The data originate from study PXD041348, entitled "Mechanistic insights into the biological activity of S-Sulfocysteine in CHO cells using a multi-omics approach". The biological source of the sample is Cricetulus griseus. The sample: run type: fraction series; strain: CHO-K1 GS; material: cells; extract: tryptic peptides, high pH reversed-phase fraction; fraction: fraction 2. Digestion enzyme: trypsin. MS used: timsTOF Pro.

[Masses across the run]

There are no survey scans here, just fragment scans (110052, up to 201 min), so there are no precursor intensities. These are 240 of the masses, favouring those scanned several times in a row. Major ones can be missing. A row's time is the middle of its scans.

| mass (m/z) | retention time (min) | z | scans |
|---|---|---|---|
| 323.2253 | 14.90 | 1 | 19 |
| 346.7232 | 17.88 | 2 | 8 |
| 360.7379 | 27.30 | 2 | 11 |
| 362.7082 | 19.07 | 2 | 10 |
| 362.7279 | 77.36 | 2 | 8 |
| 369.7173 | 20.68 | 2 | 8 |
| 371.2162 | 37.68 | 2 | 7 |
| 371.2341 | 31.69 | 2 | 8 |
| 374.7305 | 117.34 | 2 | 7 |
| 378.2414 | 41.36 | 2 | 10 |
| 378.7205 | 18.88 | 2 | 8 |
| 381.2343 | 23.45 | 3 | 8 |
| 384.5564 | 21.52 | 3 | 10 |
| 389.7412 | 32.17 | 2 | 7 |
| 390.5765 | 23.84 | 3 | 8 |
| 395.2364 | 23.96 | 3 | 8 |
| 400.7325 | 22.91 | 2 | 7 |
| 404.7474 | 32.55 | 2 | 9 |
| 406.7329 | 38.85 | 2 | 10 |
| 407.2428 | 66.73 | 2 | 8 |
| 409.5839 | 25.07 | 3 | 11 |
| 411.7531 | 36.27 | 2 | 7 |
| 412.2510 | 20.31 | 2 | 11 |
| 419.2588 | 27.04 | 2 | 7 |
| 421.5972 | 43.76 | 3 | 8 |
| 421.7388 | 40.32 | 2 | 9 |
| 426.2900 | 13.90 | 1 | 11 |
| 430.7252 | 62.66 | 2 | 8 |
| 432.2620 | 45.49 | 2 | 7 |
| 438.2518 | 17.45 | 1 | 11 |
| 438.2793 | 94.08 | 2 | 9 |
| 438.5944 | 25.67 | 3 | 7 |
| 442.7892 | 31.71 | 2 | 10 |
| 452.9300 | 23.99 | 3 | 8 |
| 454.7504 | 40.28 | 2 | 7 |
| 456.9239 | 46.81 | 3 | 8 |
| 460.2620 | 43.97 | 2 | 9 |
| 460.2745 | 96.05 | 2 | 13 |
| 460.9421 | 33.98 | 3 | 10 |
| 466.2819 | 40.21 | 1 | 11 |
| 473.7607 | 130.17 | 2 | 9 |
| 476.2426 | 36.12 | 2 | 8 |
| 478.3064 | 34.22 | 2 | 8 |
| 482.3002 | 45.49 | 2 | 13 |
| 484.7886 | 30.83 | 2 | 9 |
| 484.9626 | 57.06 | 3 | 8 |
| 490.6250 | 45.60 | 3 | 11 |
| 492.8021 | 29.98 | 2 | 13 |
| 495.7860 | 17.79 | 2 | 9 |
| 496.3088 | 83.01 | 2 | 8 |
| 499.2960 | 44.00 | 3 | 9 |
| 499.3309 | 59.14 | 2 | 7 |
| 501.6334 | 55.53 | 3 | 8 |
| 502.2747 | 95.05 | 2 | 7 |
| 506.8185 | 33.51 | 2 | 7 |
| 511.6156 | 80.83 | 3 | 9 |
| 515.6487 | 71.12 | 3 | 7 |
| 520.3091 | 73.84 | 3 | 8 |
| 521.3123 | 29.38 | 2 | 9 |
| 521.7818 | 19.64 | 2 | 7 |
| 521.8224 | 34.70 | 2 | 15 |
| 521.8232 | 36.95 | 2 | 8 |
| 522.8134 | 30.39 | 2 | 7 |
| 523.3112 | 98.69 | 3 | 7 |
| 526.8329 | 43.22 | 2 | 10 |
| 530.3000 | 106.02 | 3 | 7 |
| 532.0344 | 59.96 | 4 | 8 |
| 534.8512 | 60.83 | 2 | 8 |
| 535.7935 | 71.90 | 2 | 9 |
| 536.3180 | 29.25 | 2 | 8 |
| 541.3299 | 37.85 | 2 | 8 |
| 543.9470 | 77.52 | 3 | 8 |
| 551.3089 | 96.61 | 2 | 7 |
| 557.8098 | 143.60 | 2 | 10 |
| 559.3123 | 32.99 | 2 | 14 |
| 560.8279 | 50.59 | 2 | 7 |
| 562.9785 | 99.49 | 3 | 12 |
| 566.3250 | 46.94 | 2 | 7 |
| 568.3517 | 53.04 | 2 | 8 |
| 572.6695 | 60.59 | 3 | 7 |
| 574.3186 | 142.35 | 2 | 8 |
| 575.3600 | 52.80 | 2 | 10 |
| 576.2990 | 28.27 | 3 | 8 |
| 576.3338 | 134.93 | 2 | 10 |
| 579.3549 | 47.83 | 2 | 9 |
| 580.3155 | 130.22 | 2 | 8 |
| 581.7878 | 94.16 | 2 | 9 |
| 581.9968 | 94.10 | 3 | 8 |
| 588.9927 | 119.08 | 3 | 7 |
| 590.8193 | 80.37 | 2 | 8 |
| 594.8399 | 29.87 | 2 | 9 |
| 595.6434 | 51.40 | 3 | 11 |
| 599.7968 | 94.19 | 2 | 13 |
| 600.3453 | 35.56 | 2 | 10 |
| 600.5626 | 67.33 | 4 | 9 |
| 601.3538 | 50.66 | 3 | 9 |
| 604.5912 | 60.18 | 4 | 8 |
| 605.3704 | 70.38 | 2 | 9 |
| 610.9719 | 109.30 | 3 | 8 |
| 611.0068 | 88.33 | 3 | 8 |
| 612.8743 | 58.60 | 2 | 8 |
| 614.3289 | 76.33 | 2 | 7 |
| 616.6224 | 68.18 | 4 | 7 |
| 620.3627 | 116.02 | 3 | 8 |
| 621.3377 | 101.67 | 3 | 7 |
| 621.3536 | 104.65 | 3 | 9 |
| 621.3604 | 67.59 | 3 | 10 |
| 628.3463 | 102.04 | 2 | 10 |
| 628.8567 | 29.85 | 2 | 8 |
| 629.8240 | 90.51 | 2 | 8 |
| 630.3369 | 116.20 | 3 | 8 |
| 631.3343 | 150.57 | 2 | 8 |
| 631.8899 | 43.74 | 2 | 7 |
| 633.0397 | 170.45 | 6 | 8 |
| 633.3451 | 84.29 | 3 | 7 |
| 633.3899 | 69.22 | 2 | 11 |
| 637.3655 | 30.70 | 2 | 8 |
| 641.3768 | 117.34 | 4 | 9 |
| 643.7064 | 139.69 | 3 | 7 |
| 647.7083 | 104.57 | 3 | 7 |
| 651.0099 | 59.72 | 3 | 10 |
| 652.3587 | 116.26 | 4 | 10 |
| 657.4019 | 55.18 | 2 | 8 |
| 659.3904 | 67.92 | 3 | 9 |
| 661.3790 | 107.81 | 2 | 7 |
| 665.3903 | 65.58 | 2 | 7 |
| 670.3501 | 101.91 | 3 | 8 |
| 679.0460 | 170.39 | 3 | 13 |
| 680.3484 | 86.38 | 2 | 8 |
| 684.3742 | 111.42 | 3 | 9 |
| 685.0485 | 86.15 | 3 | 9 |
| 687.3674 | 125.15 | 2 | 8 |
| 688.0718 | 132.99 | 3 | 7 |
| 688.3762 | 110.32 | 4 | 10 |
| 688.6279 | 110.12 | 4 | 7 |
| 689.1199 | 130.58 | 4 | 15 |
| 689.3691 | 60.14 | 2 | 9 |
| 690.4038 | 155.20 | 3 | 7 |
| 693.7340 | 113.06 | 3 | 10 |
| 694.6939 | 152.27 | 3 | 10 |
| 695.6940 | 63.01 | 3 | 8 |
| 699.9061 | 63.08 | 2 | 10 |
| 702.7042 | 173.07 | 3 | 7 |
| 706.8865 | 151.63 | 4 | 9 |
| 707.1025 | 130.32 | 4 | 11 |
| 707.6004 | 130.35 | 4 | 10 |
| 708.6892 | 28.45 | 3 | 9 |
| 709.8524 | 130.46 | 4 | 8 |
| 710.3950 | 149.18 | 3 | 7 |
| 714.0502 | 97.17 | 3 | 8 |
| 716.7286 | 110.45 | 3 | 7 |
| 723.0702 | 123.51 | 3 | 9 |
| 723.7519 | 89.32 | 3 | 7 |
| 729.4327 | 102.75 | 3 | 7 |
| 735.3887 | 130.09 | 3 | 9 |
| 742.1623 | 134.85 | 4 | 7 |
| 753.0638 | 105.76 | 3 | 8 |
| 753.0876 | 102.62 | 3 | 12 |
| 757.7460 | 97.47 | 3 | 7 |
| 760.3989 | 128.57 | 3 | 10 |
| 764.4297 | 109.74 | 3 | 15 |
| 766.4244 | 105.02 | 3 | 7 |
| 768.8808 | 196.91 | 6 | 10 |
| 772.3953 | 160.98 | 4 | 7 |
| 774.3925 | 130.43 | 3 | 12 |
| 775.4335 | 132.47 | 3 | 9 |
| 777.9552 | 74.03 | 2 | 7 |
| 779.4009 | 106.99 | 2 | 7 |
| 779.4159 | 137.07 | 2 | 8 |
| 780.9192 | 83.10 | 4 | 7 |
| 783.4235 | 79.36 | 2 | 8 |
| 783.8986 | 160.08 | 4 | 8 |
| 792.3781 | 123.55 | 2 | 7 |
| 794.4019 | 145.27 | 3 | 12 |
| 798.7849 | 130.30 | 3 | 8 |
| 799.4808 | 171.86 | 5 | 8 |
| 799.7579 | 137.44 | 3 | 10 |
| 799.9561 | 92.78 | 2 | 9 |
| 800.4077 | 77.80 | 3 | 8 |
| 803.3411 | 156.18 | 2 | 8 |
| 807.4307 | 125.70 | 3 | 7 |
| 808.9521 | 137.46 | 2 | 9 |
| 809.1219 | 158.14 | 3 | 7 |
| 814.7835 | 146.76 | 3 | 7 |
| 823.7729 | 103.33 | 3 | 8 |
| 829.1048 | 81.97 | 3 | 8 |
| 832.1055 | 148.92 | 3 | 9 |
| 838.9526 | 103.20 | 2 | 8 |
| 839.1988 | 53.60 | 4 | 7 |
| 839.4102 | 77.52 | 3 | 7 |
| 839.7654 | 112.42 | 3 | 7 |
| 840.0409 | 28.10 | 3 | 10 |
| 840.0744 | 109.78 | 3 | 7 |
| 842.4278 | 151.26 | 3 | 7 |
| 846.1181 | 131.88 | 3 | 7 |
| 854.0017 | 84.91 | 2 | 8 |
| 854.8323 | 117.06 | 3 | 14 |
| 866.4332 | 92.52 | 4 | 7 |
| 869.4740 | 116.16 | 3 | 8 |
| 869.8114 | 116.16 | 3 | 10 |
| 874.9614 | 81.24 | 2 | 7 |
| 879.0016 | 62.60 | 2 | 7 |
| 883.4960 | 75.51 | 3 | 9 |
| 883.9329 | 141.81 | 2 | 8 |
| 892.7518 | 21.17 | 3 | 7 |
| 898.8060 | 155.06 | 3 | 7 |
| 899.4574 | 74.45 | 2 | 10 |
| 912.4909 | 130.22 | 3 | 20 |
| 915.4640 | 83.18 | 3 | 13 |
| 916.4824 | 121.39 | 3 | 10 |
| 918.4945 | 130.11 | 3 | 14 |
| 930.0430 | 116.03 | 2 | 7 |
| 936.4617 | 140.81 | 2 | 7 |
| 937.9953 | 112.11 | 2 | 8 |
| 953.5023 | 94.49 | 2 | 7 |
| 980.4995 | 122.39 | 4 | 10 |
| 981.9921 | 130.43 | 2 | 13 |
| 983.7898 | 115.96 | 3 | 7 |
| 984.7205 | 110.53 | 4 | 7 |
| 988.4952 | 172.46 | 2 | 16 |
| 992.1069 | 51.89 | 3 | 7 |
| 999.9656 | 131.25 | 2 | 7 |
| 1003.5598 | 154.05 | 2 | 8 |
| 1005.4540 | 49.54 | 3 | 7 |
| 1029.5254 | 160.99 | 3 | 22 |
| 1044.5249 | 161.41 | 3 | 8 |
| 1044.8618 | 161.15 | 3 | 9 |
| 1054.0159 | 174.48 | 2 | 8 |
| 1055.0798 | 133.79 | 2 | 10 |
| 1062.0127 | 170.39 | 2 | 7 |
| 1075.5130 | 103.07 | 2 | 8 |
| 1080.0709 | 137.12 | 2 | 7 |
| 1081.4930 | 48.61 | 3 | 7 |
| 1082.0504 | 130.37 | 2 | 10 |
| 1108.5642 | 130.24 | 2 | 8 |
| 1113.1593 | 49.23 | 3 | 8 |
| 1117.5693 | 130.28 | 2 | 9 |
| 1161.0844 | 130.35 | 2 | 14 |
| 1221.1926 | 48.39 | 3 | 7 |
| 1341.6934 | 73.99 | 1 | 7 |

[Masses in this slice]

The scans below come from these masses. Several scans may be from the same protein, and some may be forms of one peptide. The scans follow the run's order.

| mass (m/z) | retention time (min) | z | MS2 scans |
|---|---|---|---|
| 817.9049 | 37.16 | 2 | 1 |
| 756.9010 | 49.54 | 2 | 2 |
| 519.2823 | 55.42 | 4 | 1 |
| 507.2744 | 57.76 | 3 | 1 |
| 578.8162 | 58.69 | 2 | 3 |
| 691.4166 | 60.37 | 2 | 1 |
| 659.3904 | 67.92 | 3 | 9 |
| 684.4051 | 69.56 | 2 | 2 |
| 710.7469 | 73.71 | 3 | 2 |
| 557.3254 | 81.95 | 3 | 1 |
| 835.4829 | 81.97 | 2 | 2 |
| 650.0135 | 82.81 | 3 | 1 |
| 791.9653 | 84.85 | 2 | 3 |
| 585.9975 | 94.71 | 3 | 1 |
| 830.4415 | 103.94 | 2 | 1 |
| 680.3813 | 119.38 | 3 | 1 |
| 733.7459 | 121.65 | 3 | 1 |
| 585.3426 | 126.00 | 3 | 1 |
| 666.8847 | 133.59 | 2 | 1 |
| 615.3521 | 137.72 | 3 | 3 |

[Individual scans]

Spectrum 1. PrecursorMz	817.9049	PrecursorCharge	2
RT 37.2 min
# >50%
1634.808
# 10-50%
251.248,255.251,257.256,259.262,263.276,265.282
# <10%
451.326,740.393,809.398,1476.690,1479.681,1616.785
Identified fragments: y1 +K[TMTpro] (451.326); y3 +C[Carbamidomethyl]E (740.393); p-NH3++ (809.398); p (1634.808)
Best candidate: [TMTpro]-NSTC[Carbamidomethyl]QC[Carbamidomethyl]EK[TMTpro]
Confidence: strong
Other contenders: none

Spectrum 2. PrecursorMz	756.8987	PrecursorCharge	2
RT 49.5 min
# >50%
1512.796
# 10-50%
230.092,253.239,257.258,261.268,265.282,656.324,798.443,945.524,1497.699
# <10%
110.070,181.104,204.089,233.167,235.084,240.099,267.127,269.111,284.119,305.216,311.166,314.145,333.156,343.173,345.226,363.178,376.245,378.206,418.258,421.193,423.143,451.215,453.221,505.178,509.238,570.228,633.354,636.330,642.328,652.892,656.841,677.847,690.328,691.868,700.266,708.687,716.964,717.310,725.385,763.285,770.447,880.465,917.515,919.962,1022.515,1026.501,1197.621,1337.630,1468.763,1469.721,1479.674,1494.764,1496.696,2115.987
Identified fragments: no assignments
Best candidate: unidentified

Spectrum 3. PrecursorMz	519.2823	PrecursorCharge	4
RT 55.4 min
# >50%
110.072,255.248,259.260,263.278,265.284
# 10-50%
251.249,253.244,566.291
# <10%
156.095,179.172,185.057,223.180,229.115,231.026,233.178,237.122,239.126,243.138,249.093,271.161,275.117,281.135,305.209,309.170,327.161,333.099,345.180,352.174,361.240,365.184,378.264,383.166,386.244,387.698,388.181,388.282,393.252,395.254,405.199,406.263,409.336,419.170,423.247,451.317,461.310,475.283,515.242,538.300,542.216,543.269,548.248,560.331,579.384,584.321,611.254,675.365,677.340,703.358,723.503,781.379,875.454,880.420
Identified fragments: y1 +K[TMTpro] (451.317); y2 +Q (579.384); b1 +[TMTpro]-T (406.263); b2 +C[Carbamidomethyl] (566.291); b3 +H (703.358); b3++ (352.174); b4++ +A (387.698); a1 (378.264); a2 (538.300); a3 (675.365); imm. H (110.072)
Best candidate: [TMTpro]-TC[Carbamidomethyl]HAEIDNLHQK[TMTpro]
Confidence: strong
Other contenders: none

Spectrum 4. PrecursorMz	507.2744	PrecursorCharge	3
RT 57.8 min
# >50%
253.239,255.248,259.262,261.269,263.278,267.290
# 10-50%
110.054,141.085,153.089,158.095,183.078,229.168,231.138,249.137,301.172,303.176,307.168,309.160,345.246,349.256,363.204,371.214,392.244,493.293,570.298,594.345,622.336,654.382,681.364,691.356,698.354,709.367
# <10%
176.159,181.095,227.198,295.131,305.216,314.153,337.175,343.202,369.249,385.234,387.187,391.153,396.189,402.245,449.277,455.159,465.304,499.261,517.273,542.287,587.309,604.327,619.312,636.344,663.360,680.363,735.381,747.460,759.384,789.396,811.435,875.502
Identified fragments: y2 +QR (303.176); y3 +V (402.245); y4 +N[Ammonia-loss] (499.261); y5 +A (570.298); y6 +Q (698.354); y7 +L (811.435); b1 +[TMTpro]-S (392.244); b2 +T (493.293); b3 +E (622.336); b4 +S (709.367); b3-H2O (604.327); b4-H2O (691.356); a3 (594.345); int QAN[Ammonia-loss]V (396.189); tag ion (305.216)
Best candidate: [TMTpro]-STESLQAN[Ammonia-loss]VQR
Confidence: moderate
Other contenders: none

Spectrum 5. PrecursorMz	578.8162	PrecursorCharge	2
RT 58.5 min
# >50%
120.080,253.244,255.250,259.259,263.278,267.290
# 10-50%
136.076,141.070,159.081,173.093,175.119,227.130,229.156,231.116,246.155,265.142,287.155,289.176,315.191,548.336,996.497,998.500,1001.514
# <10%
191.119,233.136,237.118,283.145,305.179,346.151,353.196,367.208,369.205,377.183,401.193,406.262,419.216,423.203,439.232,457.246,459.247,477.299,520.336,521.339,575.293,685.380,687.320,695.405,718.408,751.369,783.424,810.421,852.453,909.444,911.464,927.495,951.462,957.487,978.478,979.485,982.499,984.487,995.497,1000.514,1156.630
Identified fragments: y1 +R (175.119); y2 +A (246.155); y7 (751.369); b1 +[TMTpro]-T (406.262); b2 +A (477.299); b3 +A (548.336); b4 +F (695.405); a3 (520.336); p (1156.630); imm. F (120.080)
Best candidate: [TMTpro]-TAAFTDAR
Confidence: strong
Other contenders: none

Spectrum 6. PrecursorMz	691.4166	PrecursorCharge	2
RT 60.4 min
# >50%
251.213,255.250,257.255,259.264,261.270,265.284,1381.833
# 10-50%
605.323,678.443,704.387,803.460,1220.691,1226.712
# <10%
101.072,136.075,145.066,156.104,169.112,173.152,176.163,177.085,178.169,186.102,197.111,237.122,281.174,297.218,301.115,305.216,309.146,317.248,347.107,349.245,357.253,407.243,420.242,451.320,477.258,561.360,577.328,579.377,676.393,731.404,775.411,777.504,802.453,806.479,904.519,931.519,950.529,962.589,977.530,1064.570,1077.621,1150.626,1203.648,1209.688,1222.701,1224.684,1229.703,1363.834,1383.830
Identified fragments: y1 +K[TMTpro] (451.320); y2 +Q (579.377); y3 +V (678.443); y4 +V (777.504); y6 +GQ (962.589); b1 +[TMTpro]-D (420.242); b2 +G (477.258); b3 +Q (605.323); b4 +V (704.387); b5 +V (803.460); b6 +Q (931.519); a3 (577.328); a4 (676.393); p (1381.833); imm. Q (101.072); tag ion (305.216)
Best candidate: [TMTpro]-DGQVVQK[TMTpro]
Confidence: strong
Other contenders: none

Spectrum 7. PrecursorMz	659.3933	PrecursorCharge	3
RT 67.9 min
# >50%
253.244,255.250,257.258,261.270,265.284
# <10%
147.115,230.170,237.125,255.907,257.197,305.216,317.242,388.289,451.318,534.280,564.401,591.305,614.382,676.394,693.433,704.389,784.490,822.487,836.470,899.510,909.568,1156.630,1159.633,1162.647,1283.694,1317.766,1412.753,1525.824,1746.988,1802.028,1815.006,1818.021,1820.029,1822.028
Identified fragments: y1 +K[TMTpro] (451.318); y2 +L (564.401); y3 +E (693.433); y4 +E (822.487); b3 +[TMTpro]-K[TMTpro]GD (909.568); b7 (1283.694); b8 +E (1412.753); b9 +L (1525.824)
Best candidate: [TMTpro]-K[TMTpro]GDSSAEELK[TMTpro]
Confidence: moderate
Other contenders: [TMTpro]-K[TMTpro]SQAMEELK[TMTpro] - very weak
Another sequence also explains some of the peaks.

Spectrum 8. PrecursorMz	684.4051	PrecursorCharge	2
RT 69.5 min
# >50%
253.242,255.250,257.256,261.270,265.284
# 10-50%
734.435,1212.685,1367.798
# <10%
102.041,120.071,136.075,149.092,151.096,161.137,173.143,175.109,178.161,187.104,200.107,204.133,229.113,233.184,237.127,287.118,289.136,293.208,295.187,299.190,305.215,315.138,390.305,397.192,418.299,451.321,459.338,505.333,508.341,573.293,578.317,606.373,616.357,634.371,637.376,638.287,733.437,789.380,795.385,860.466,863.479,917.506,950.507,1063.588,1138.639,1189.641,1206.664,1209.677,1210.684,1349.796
Identified fragments: y1 +K[TMTpro] (451.321); y2 +G (508.341); y3 +E (637.376); y4 +P (734.435); y5 +E (863.479); y6 +S (950.507); b1 +[TMTpro]-L (418.299); b2 +S (505.333); b3 +E (634.371); b5 +PE (860.466); b3-H2O (616.357); a1 (390.305); a3 (606.373); p (1367.798); tag ion (305.215)
Best candidate: [TMTpro]-LSEPEGK[TMTpro]
Confidence: strong
Other contenders: none

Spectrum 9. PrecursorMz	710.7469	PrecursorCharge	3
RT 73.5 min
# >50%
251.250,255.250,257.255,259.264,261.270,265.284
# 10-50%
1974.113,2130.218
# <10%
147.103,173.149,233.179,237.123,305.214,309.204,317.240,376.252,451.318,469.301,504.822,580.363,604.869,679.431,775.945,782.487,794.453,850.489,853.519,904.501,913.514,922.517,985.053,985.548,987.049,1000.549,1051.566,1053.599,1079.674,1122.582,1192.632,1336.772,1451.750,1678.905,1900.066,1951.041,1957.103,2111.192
Identified fragments: y1 +K[TMTpro] (451.318); y2 +E (580.363); y3 +V (679.431); y4 +D (794.453); y5 +Q (922.517); y6 +E (1051.566); y7 +A (1122.582); b1 +[TMTpro]-A (376.252); b3++ +K[TMTpro]E (469.301); b4++ +A (504.822); b5 +A (1079.674); b6++ +E (604.869); b7 +Q (1336.772); b9++ +DV (775.945); y5-H2O (904.501); p (2130.218); tag ion (305.214)
Best candidate: [TMTpro]-AK[TMTpro]EAAEQDVEK[TMTpro]
Confidence: strong
Other contenders: none

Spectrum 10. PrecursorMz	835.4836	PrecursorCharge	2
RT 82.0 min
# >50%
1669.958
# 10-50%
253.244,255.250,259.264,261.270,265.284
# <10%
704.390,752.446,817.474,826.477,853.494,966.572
Identified fragments: y4 (752.446); y5 +T (853.494); y6 +L (966.572); b5 (704.390); b6 +L (817.474); p-H2O++ (826.477); p (1669.958)
Best candidate: [TMTpro]-GEAAALTETAK[TMTpro]
Confidence: strong
Other contenders: none

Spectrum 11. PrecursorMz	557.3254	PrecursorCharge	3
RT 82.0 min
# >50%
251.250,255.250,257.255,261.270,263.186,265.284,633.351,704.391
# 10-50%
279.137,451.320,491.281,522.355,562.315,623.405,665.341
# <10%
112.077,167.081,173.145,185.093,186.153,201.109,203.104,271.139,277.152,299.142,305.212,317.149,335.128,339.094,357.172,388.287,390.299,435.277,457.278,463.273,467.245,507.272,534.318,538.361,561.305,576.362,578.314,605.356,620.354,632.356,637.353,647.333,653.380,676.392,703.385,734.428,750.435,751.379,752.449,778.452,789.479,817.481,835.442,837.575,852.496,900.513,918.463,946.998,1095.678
The same neutral mass as scan 10, in a different charge state and at about the same time. Recurring here: scan 10's b5, b6 and y4.
Identified fragments: y1 +K[TMTpro] (451.320); y2 +A (522.355); y3 +T (623.405); y4 +E (752.449); b2 +[TMTpro]-GE (491.281); b3 +A (562.315); b4 +A (633.351); b5 +A (704.391); b6 +L (817.481); b7-H2O (900.513); a3 (534.318); a4 (605.356); a5 (676.392); a6 (789.479); tag ion (305.212)
Best candidate: [TMTpro]-GEAAALTETAK[TMTpro]
Confidence: very strong
Other contenders: none

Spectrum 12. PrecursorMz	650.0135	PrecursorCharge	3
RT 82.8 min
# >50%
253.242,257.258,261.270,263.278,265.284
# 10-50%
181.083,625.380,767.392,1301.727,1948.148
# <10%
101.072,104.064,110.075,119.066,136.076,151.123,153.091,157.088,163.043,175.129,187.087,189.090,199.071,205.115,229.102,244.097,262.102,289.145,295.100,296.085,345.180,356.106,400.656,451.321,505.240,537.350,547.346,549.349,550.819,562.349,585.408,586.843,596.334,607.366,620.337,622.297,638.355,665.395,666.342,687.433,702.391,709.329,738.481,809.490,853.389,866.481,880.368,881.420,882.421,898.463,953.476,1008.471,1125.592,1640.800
Identified fragments: y1 +K[TMTpro] (451.321); y3 +SS (625.380); y4 +L (738.481); y5 +A (809.490); b3 +[TMTpro]-TMT (638.355); b4 +E (767.392); b5 +D (882.421); y3-H2O (607.366); b3-H2O (620.337); imm. Q (101.072)
Best candidate: [TMTpro]-TMTEDQEALSSK[TMTpro]
Confidence: strong
Other contenders: none

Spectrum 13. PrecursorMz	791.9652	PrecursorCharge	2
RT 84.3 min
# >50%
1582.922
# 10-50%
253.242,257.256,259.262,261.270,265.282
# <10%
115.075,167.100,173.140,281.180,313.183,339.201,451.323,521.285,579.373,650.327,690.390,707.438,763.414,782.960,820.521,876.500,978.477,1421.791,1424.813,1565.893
Identified fragments: y1 +K[TMTpro] (451.323); y2 +Q (579.373); y3 +Q (707.438); y4 +I (820.521); b2 +[TMTpro]-TD (521.285); b3 +E (650.327); b4 +L (763.414); b5 +I (876.500); p-H2O++ (782.960); p (1582.922)
Best candidate: [TMTpro]-TDELIQQK[TMTpro]
Confidence: strong
Other contenders: none

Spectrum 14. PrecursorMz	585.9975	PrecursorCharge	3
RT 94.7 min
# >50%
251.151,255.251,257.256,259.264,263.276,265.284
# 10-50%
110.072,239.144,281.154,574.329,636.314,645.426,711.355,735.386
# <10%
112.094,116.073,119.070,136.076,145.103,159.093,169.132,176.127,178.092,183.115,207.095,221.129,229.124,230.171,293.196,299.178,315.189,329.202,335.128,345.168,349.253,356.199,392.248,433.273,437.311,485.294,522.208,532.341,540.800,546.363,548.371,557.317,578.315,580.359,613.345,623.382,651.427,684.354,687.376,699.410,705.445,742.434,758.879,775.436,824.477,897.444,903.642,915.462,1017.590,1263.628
Identified fragments: y5 (574.329); y6++ +H (356.199); y7 +I (824.477); b1 +[TMTpro]-Q (433.273); b2 +L (546.363); b5-NH3 (915.462); imm. H (110.072)
Best candidate: [TMTpro]-QLQEEIHNITAR
Confidence: very weak
Other contenders: none

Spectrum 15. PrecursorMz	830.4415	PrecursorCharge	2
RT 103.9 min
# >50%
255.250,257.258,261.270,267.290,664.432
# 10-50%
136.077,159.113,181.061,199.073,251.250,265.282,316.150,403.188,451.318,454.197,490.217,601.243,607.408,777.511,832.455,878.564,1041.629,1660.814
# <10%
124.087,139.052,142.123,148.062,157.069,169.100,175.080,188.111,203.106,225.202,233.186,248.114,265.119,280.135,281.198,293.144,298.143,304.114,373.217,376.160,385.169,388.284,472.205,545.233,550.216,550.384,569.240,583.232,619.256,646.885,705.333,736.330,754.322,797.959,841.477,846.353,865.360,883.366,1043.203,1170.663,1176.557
Identified fragments: y1 +K[TMTpro] (451.318); y2 +V (550.384); y3 +G (607.408); y4 +G (664.432); y5 +I (777.511); y6 +T (878.564); y7 +Y (1041.629); y8 +E (1170.663); b3 +[Acetyl]-SSV (316.150); b4 +S (403.188); b5 +S (490.217); b6 +E (619.256); b8 +YT (883.366); b2-H2O (199.073); b3-H2O (298.143); b4-H2O (385.169); b5-H2O (472.205); b6-H2O (601.243); b8-H2O (865.360); int SSE (304.114); imm. Y (136.077)
Best candidate: [Acetyl]-SSVSSEYTIGGVK[TMTpro]
Confidence: very strong
Other contenders: none

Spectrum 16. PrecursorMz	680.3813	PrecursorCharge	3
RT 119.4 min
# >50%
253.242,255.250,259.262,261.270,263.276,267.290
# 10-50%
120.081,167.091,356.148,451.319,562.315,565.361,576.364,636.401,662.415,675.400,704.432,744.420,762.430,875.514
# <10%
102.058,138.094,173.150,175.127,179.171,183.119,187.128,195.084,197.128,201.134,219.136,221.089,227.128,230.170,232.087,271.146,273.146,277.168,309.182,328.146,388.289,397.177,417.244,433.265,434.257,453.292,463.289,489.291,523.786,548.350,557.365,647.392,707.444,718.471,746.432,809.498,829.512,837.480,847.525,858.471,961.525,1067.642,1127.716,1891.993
Identified fragments: y1 +K[TMTpro] (451.319); y2 +N (565.361); y3 +A (636.401); y4 +A (707.444); b2 +[TMTpro]-AS (463.289); b3 +L (576.364); b4 +Q (704.432); b6 +QE (961.525)
Best candidate: [TMTpro]-ASLQQELEEAANK[TMTpro]
Confidence: strong
Other contenders: none
Further peaks fit a co-eluting peptide: [TMTpro]-EQLSLPEEFPNK[TMTpro] [z=3] - b2 (562.315); y3 (662.415); b3 (675.400); b4 (762.430); b5 (875.514)

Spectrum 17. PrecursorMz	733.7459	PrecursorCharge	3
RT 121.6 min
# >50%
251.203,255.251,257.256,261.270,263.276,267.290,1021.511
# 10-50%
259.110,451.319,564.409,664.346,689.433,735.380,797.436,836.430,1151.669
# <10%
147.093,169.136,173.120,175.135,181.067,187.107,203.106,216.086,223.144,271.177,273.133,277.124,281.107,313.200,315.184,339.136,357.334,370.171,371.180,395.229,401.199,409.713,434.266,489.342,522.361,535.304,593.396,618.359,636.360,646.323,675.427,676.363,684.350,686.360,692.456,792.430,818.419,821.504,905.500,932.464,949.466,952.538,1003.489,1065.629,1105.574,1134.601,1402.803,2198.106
Identified fragments: y1 +K[TMTpro] (451.319); y2 +I (564.409); y3 +Q (692.456); y4 +E (821.504); y5 +M (952.538); y6 +L (1065.629); b2 +[TMTpro]-ET (535.304); b3 +E (664.346); b4 +A (735.380); b5 +T (836.430); b7 +NA (1021.511); b8 +I (1134.601); b5-H2O (818.419); b6-H2O (932.464)
Best candidate: [TMTpro]-ETEATNAILMEQIK[TMTpro]
Confidence: very strong
Other contenders: none

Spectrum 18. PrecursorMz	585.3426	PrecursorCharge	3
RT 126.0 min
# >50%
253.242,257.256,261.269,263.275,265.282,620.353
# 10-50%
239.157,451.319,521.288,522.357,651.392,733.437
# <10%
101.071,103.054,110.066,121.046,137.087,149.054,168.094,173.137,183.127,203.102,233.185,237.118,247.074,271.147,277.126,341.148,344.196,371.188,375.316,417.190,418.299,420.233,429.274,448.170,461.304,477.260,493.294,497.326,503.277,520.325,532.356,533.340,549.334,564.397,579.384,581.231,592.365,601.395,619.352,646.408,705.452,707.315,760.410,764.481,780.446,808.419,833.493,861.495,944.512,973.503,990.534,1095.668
Identified fragments: y1 +K[TMTpro] (451.319); y2 +A (522.357); y3 +E (651.392); y4 +L (764.481); b1 +[TMTpro]-D (420.233); b2 +T (521.288); b3 +V (620.353); b4 +L (733.437); b5 +Q (861.495); b6 +E (990.534); b2-H2O (503.277); b6-NH3 (973.503); a2 (493.294); a3 (592.365); int LQE (371.188); imm. Q (101.071)
Best candidate: [TMTpro]-DTVLQELEAK[TMTpro]
Confidence: very strong
Other contenders: none

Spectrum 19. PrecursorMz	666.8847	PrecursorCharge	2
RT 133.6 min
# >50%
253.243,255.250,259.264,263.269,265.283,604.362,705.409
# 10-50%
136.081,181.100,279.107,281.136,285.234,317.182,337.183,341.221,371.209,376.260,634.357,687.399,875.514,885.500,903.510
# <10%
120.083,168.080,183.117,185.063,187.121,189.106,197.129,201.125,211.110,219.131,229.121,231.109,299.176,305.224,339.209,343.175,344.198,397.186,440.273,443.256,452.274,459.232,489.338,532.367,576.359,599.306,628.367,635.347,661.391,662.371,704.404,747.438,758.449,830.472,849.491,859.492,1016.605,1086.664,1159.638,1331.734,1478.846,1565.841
Identified fragments: y3 +QGL (317.182); y6 +PTL (628.367); b2 +[TMTpro]-AL (489.338); b3 +D (604.362); b4 +T (705.409); b6 +PT (903.510); b4-H2O (687.399); b6-H2O (885.500); a6 (875.514)
Best candidate: [TMTpro]-ALDTPTLQGL
Confidence: very strong
Other contenders: none

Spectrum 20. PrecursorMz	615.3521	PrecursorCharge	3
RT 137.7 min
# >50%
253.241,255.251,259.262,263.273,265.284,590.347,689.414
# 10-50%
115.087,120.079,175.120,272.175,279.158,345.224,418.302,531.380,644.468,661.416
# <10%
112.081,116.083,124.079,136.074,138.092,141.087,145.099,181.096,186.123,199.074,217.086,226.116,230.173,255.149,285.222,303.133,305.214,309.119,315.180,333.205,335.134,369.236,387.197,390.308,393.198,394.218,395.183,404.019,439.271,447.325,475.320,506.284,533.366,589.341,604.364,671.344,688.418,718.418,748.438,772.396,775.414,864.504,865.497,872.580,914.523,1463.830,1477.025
Identified fragments: y1 +R (175.120); y2 +P (272.175); y3 +D (387.197); y6 +ANV (671.344); y7 +T (772.396); b1 +[TMTpro]-I (418.302); b2 +L (531.380); b3 +I (644.468); b5 +ID (872.580); y2-NH3 (255.149); a1 (390.308); tag ion (305.214)
Best candidate: [TMTpro]-ILIIDEATANVDPR
Confidence: very strong
Other contenders: none

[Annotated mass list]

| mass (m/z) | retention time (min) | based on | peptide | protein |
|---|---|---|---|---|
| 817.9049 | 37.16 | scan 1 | [TMTpro]-NSTC[Carbamidomethyl]QC[Carbamidomethyl]EK[TMTpro] | Gcc2 |
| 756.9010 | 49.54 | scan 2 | not assigned | - |
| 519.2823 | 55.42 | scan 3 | [TMTpro]-TC[Carbamidomethyl]HAEIDNLHQK[TMTpro] | Gcc2 |
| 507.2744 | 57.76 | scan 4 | [TMTpro]-STESLQAN[Ammonia-loss]VQR (uncertain) | RPL13, if the peptide is right |
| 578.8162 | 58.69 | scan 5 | [TMTpro]-TAAFTDAR | Abcc4 |
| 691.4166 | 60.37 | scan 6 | [TMTpro]-DGQVVQK[TMTpro] | Abcc4 |
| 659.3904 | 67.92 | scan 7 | [TMTpro]-K[TMTpro]GDSSAEELK[TMTpro] (uncertain) | RPL13, if the peptide is right |
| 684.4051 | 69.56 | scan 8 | [TMTpro]-LSEPEGK[TMTpro] | Abcc4 |
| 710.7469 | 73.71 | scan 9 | [TMTpro]-AK[TMTpro]EAAEQDVEK[TMTpro] | RPL13 |
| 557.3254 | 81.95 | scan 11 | [TMTpro]-GEAAALTETAK[TMTpro] | Abcc4 |
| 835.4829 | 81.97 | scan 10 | [TMTpro]-GEAAALTETAK[TMTpro] | Abcc4 |
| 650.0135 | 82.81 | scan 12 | [TMTpro]-TMTEDQEALSSK[TMTpro] | Gcc2 |
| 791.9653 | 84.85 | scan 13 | [TMTpro]-TDELIQQK[TMTpro] | Abcc4 |
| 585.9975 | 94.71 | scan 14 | [TMTpro]-QLQEEIHNITAR (only a guess) | Gcc2, if the peptide is right |
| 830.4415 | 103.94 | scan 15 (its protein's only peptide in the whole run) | [Acetyl]-SSVSSEYTIGGVK[TMTpro] | DNA 5'-3' helicase (A0A061HZJ3) (rests on one peptide) |
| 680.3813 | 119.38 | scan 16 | [TMTpro]-ASLQQELEEAANK[TMTpro] | Gcc2 |
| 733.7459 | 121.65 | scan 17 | [TMTpro]-ETEATNAILMEQIK[TMTpro] | Gcc2 |
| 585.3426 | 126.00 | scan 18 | [TMTpro]-DTVLQELEAK[TMTpro] | Gcc2 |
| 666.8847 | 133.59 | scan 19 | [TMTpro]-ALDTPTLQGL | Abcc4 |
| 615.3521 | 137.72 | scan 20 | [TMTpro]-ILIIDEATANVDPR | Abcc4 |

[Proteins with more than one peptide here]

- Scans 1, 3, 12, 16, 17 and 18: 6 peptides of GRIP and coiled-coil domain-containing protein 2 (Gcc2, G3HJ09). These scans cover residues 149-161, 574-583, 600-611, 667-678, 1048-1055 and 1578-1591 of its 1681 residues. Scan 14 may belong here too.
- Scans 5, 6, 8, 10, 11, 13, 19 and 20: 7 peptides of Multidrug resistance-associated protein 4 (Abcc4, A0A9J7J5H4). These scans cover residues 265-272, 422-431, 608-614, 1091-1097, 1197-1218 and 1279-1289 of its 1325 residues.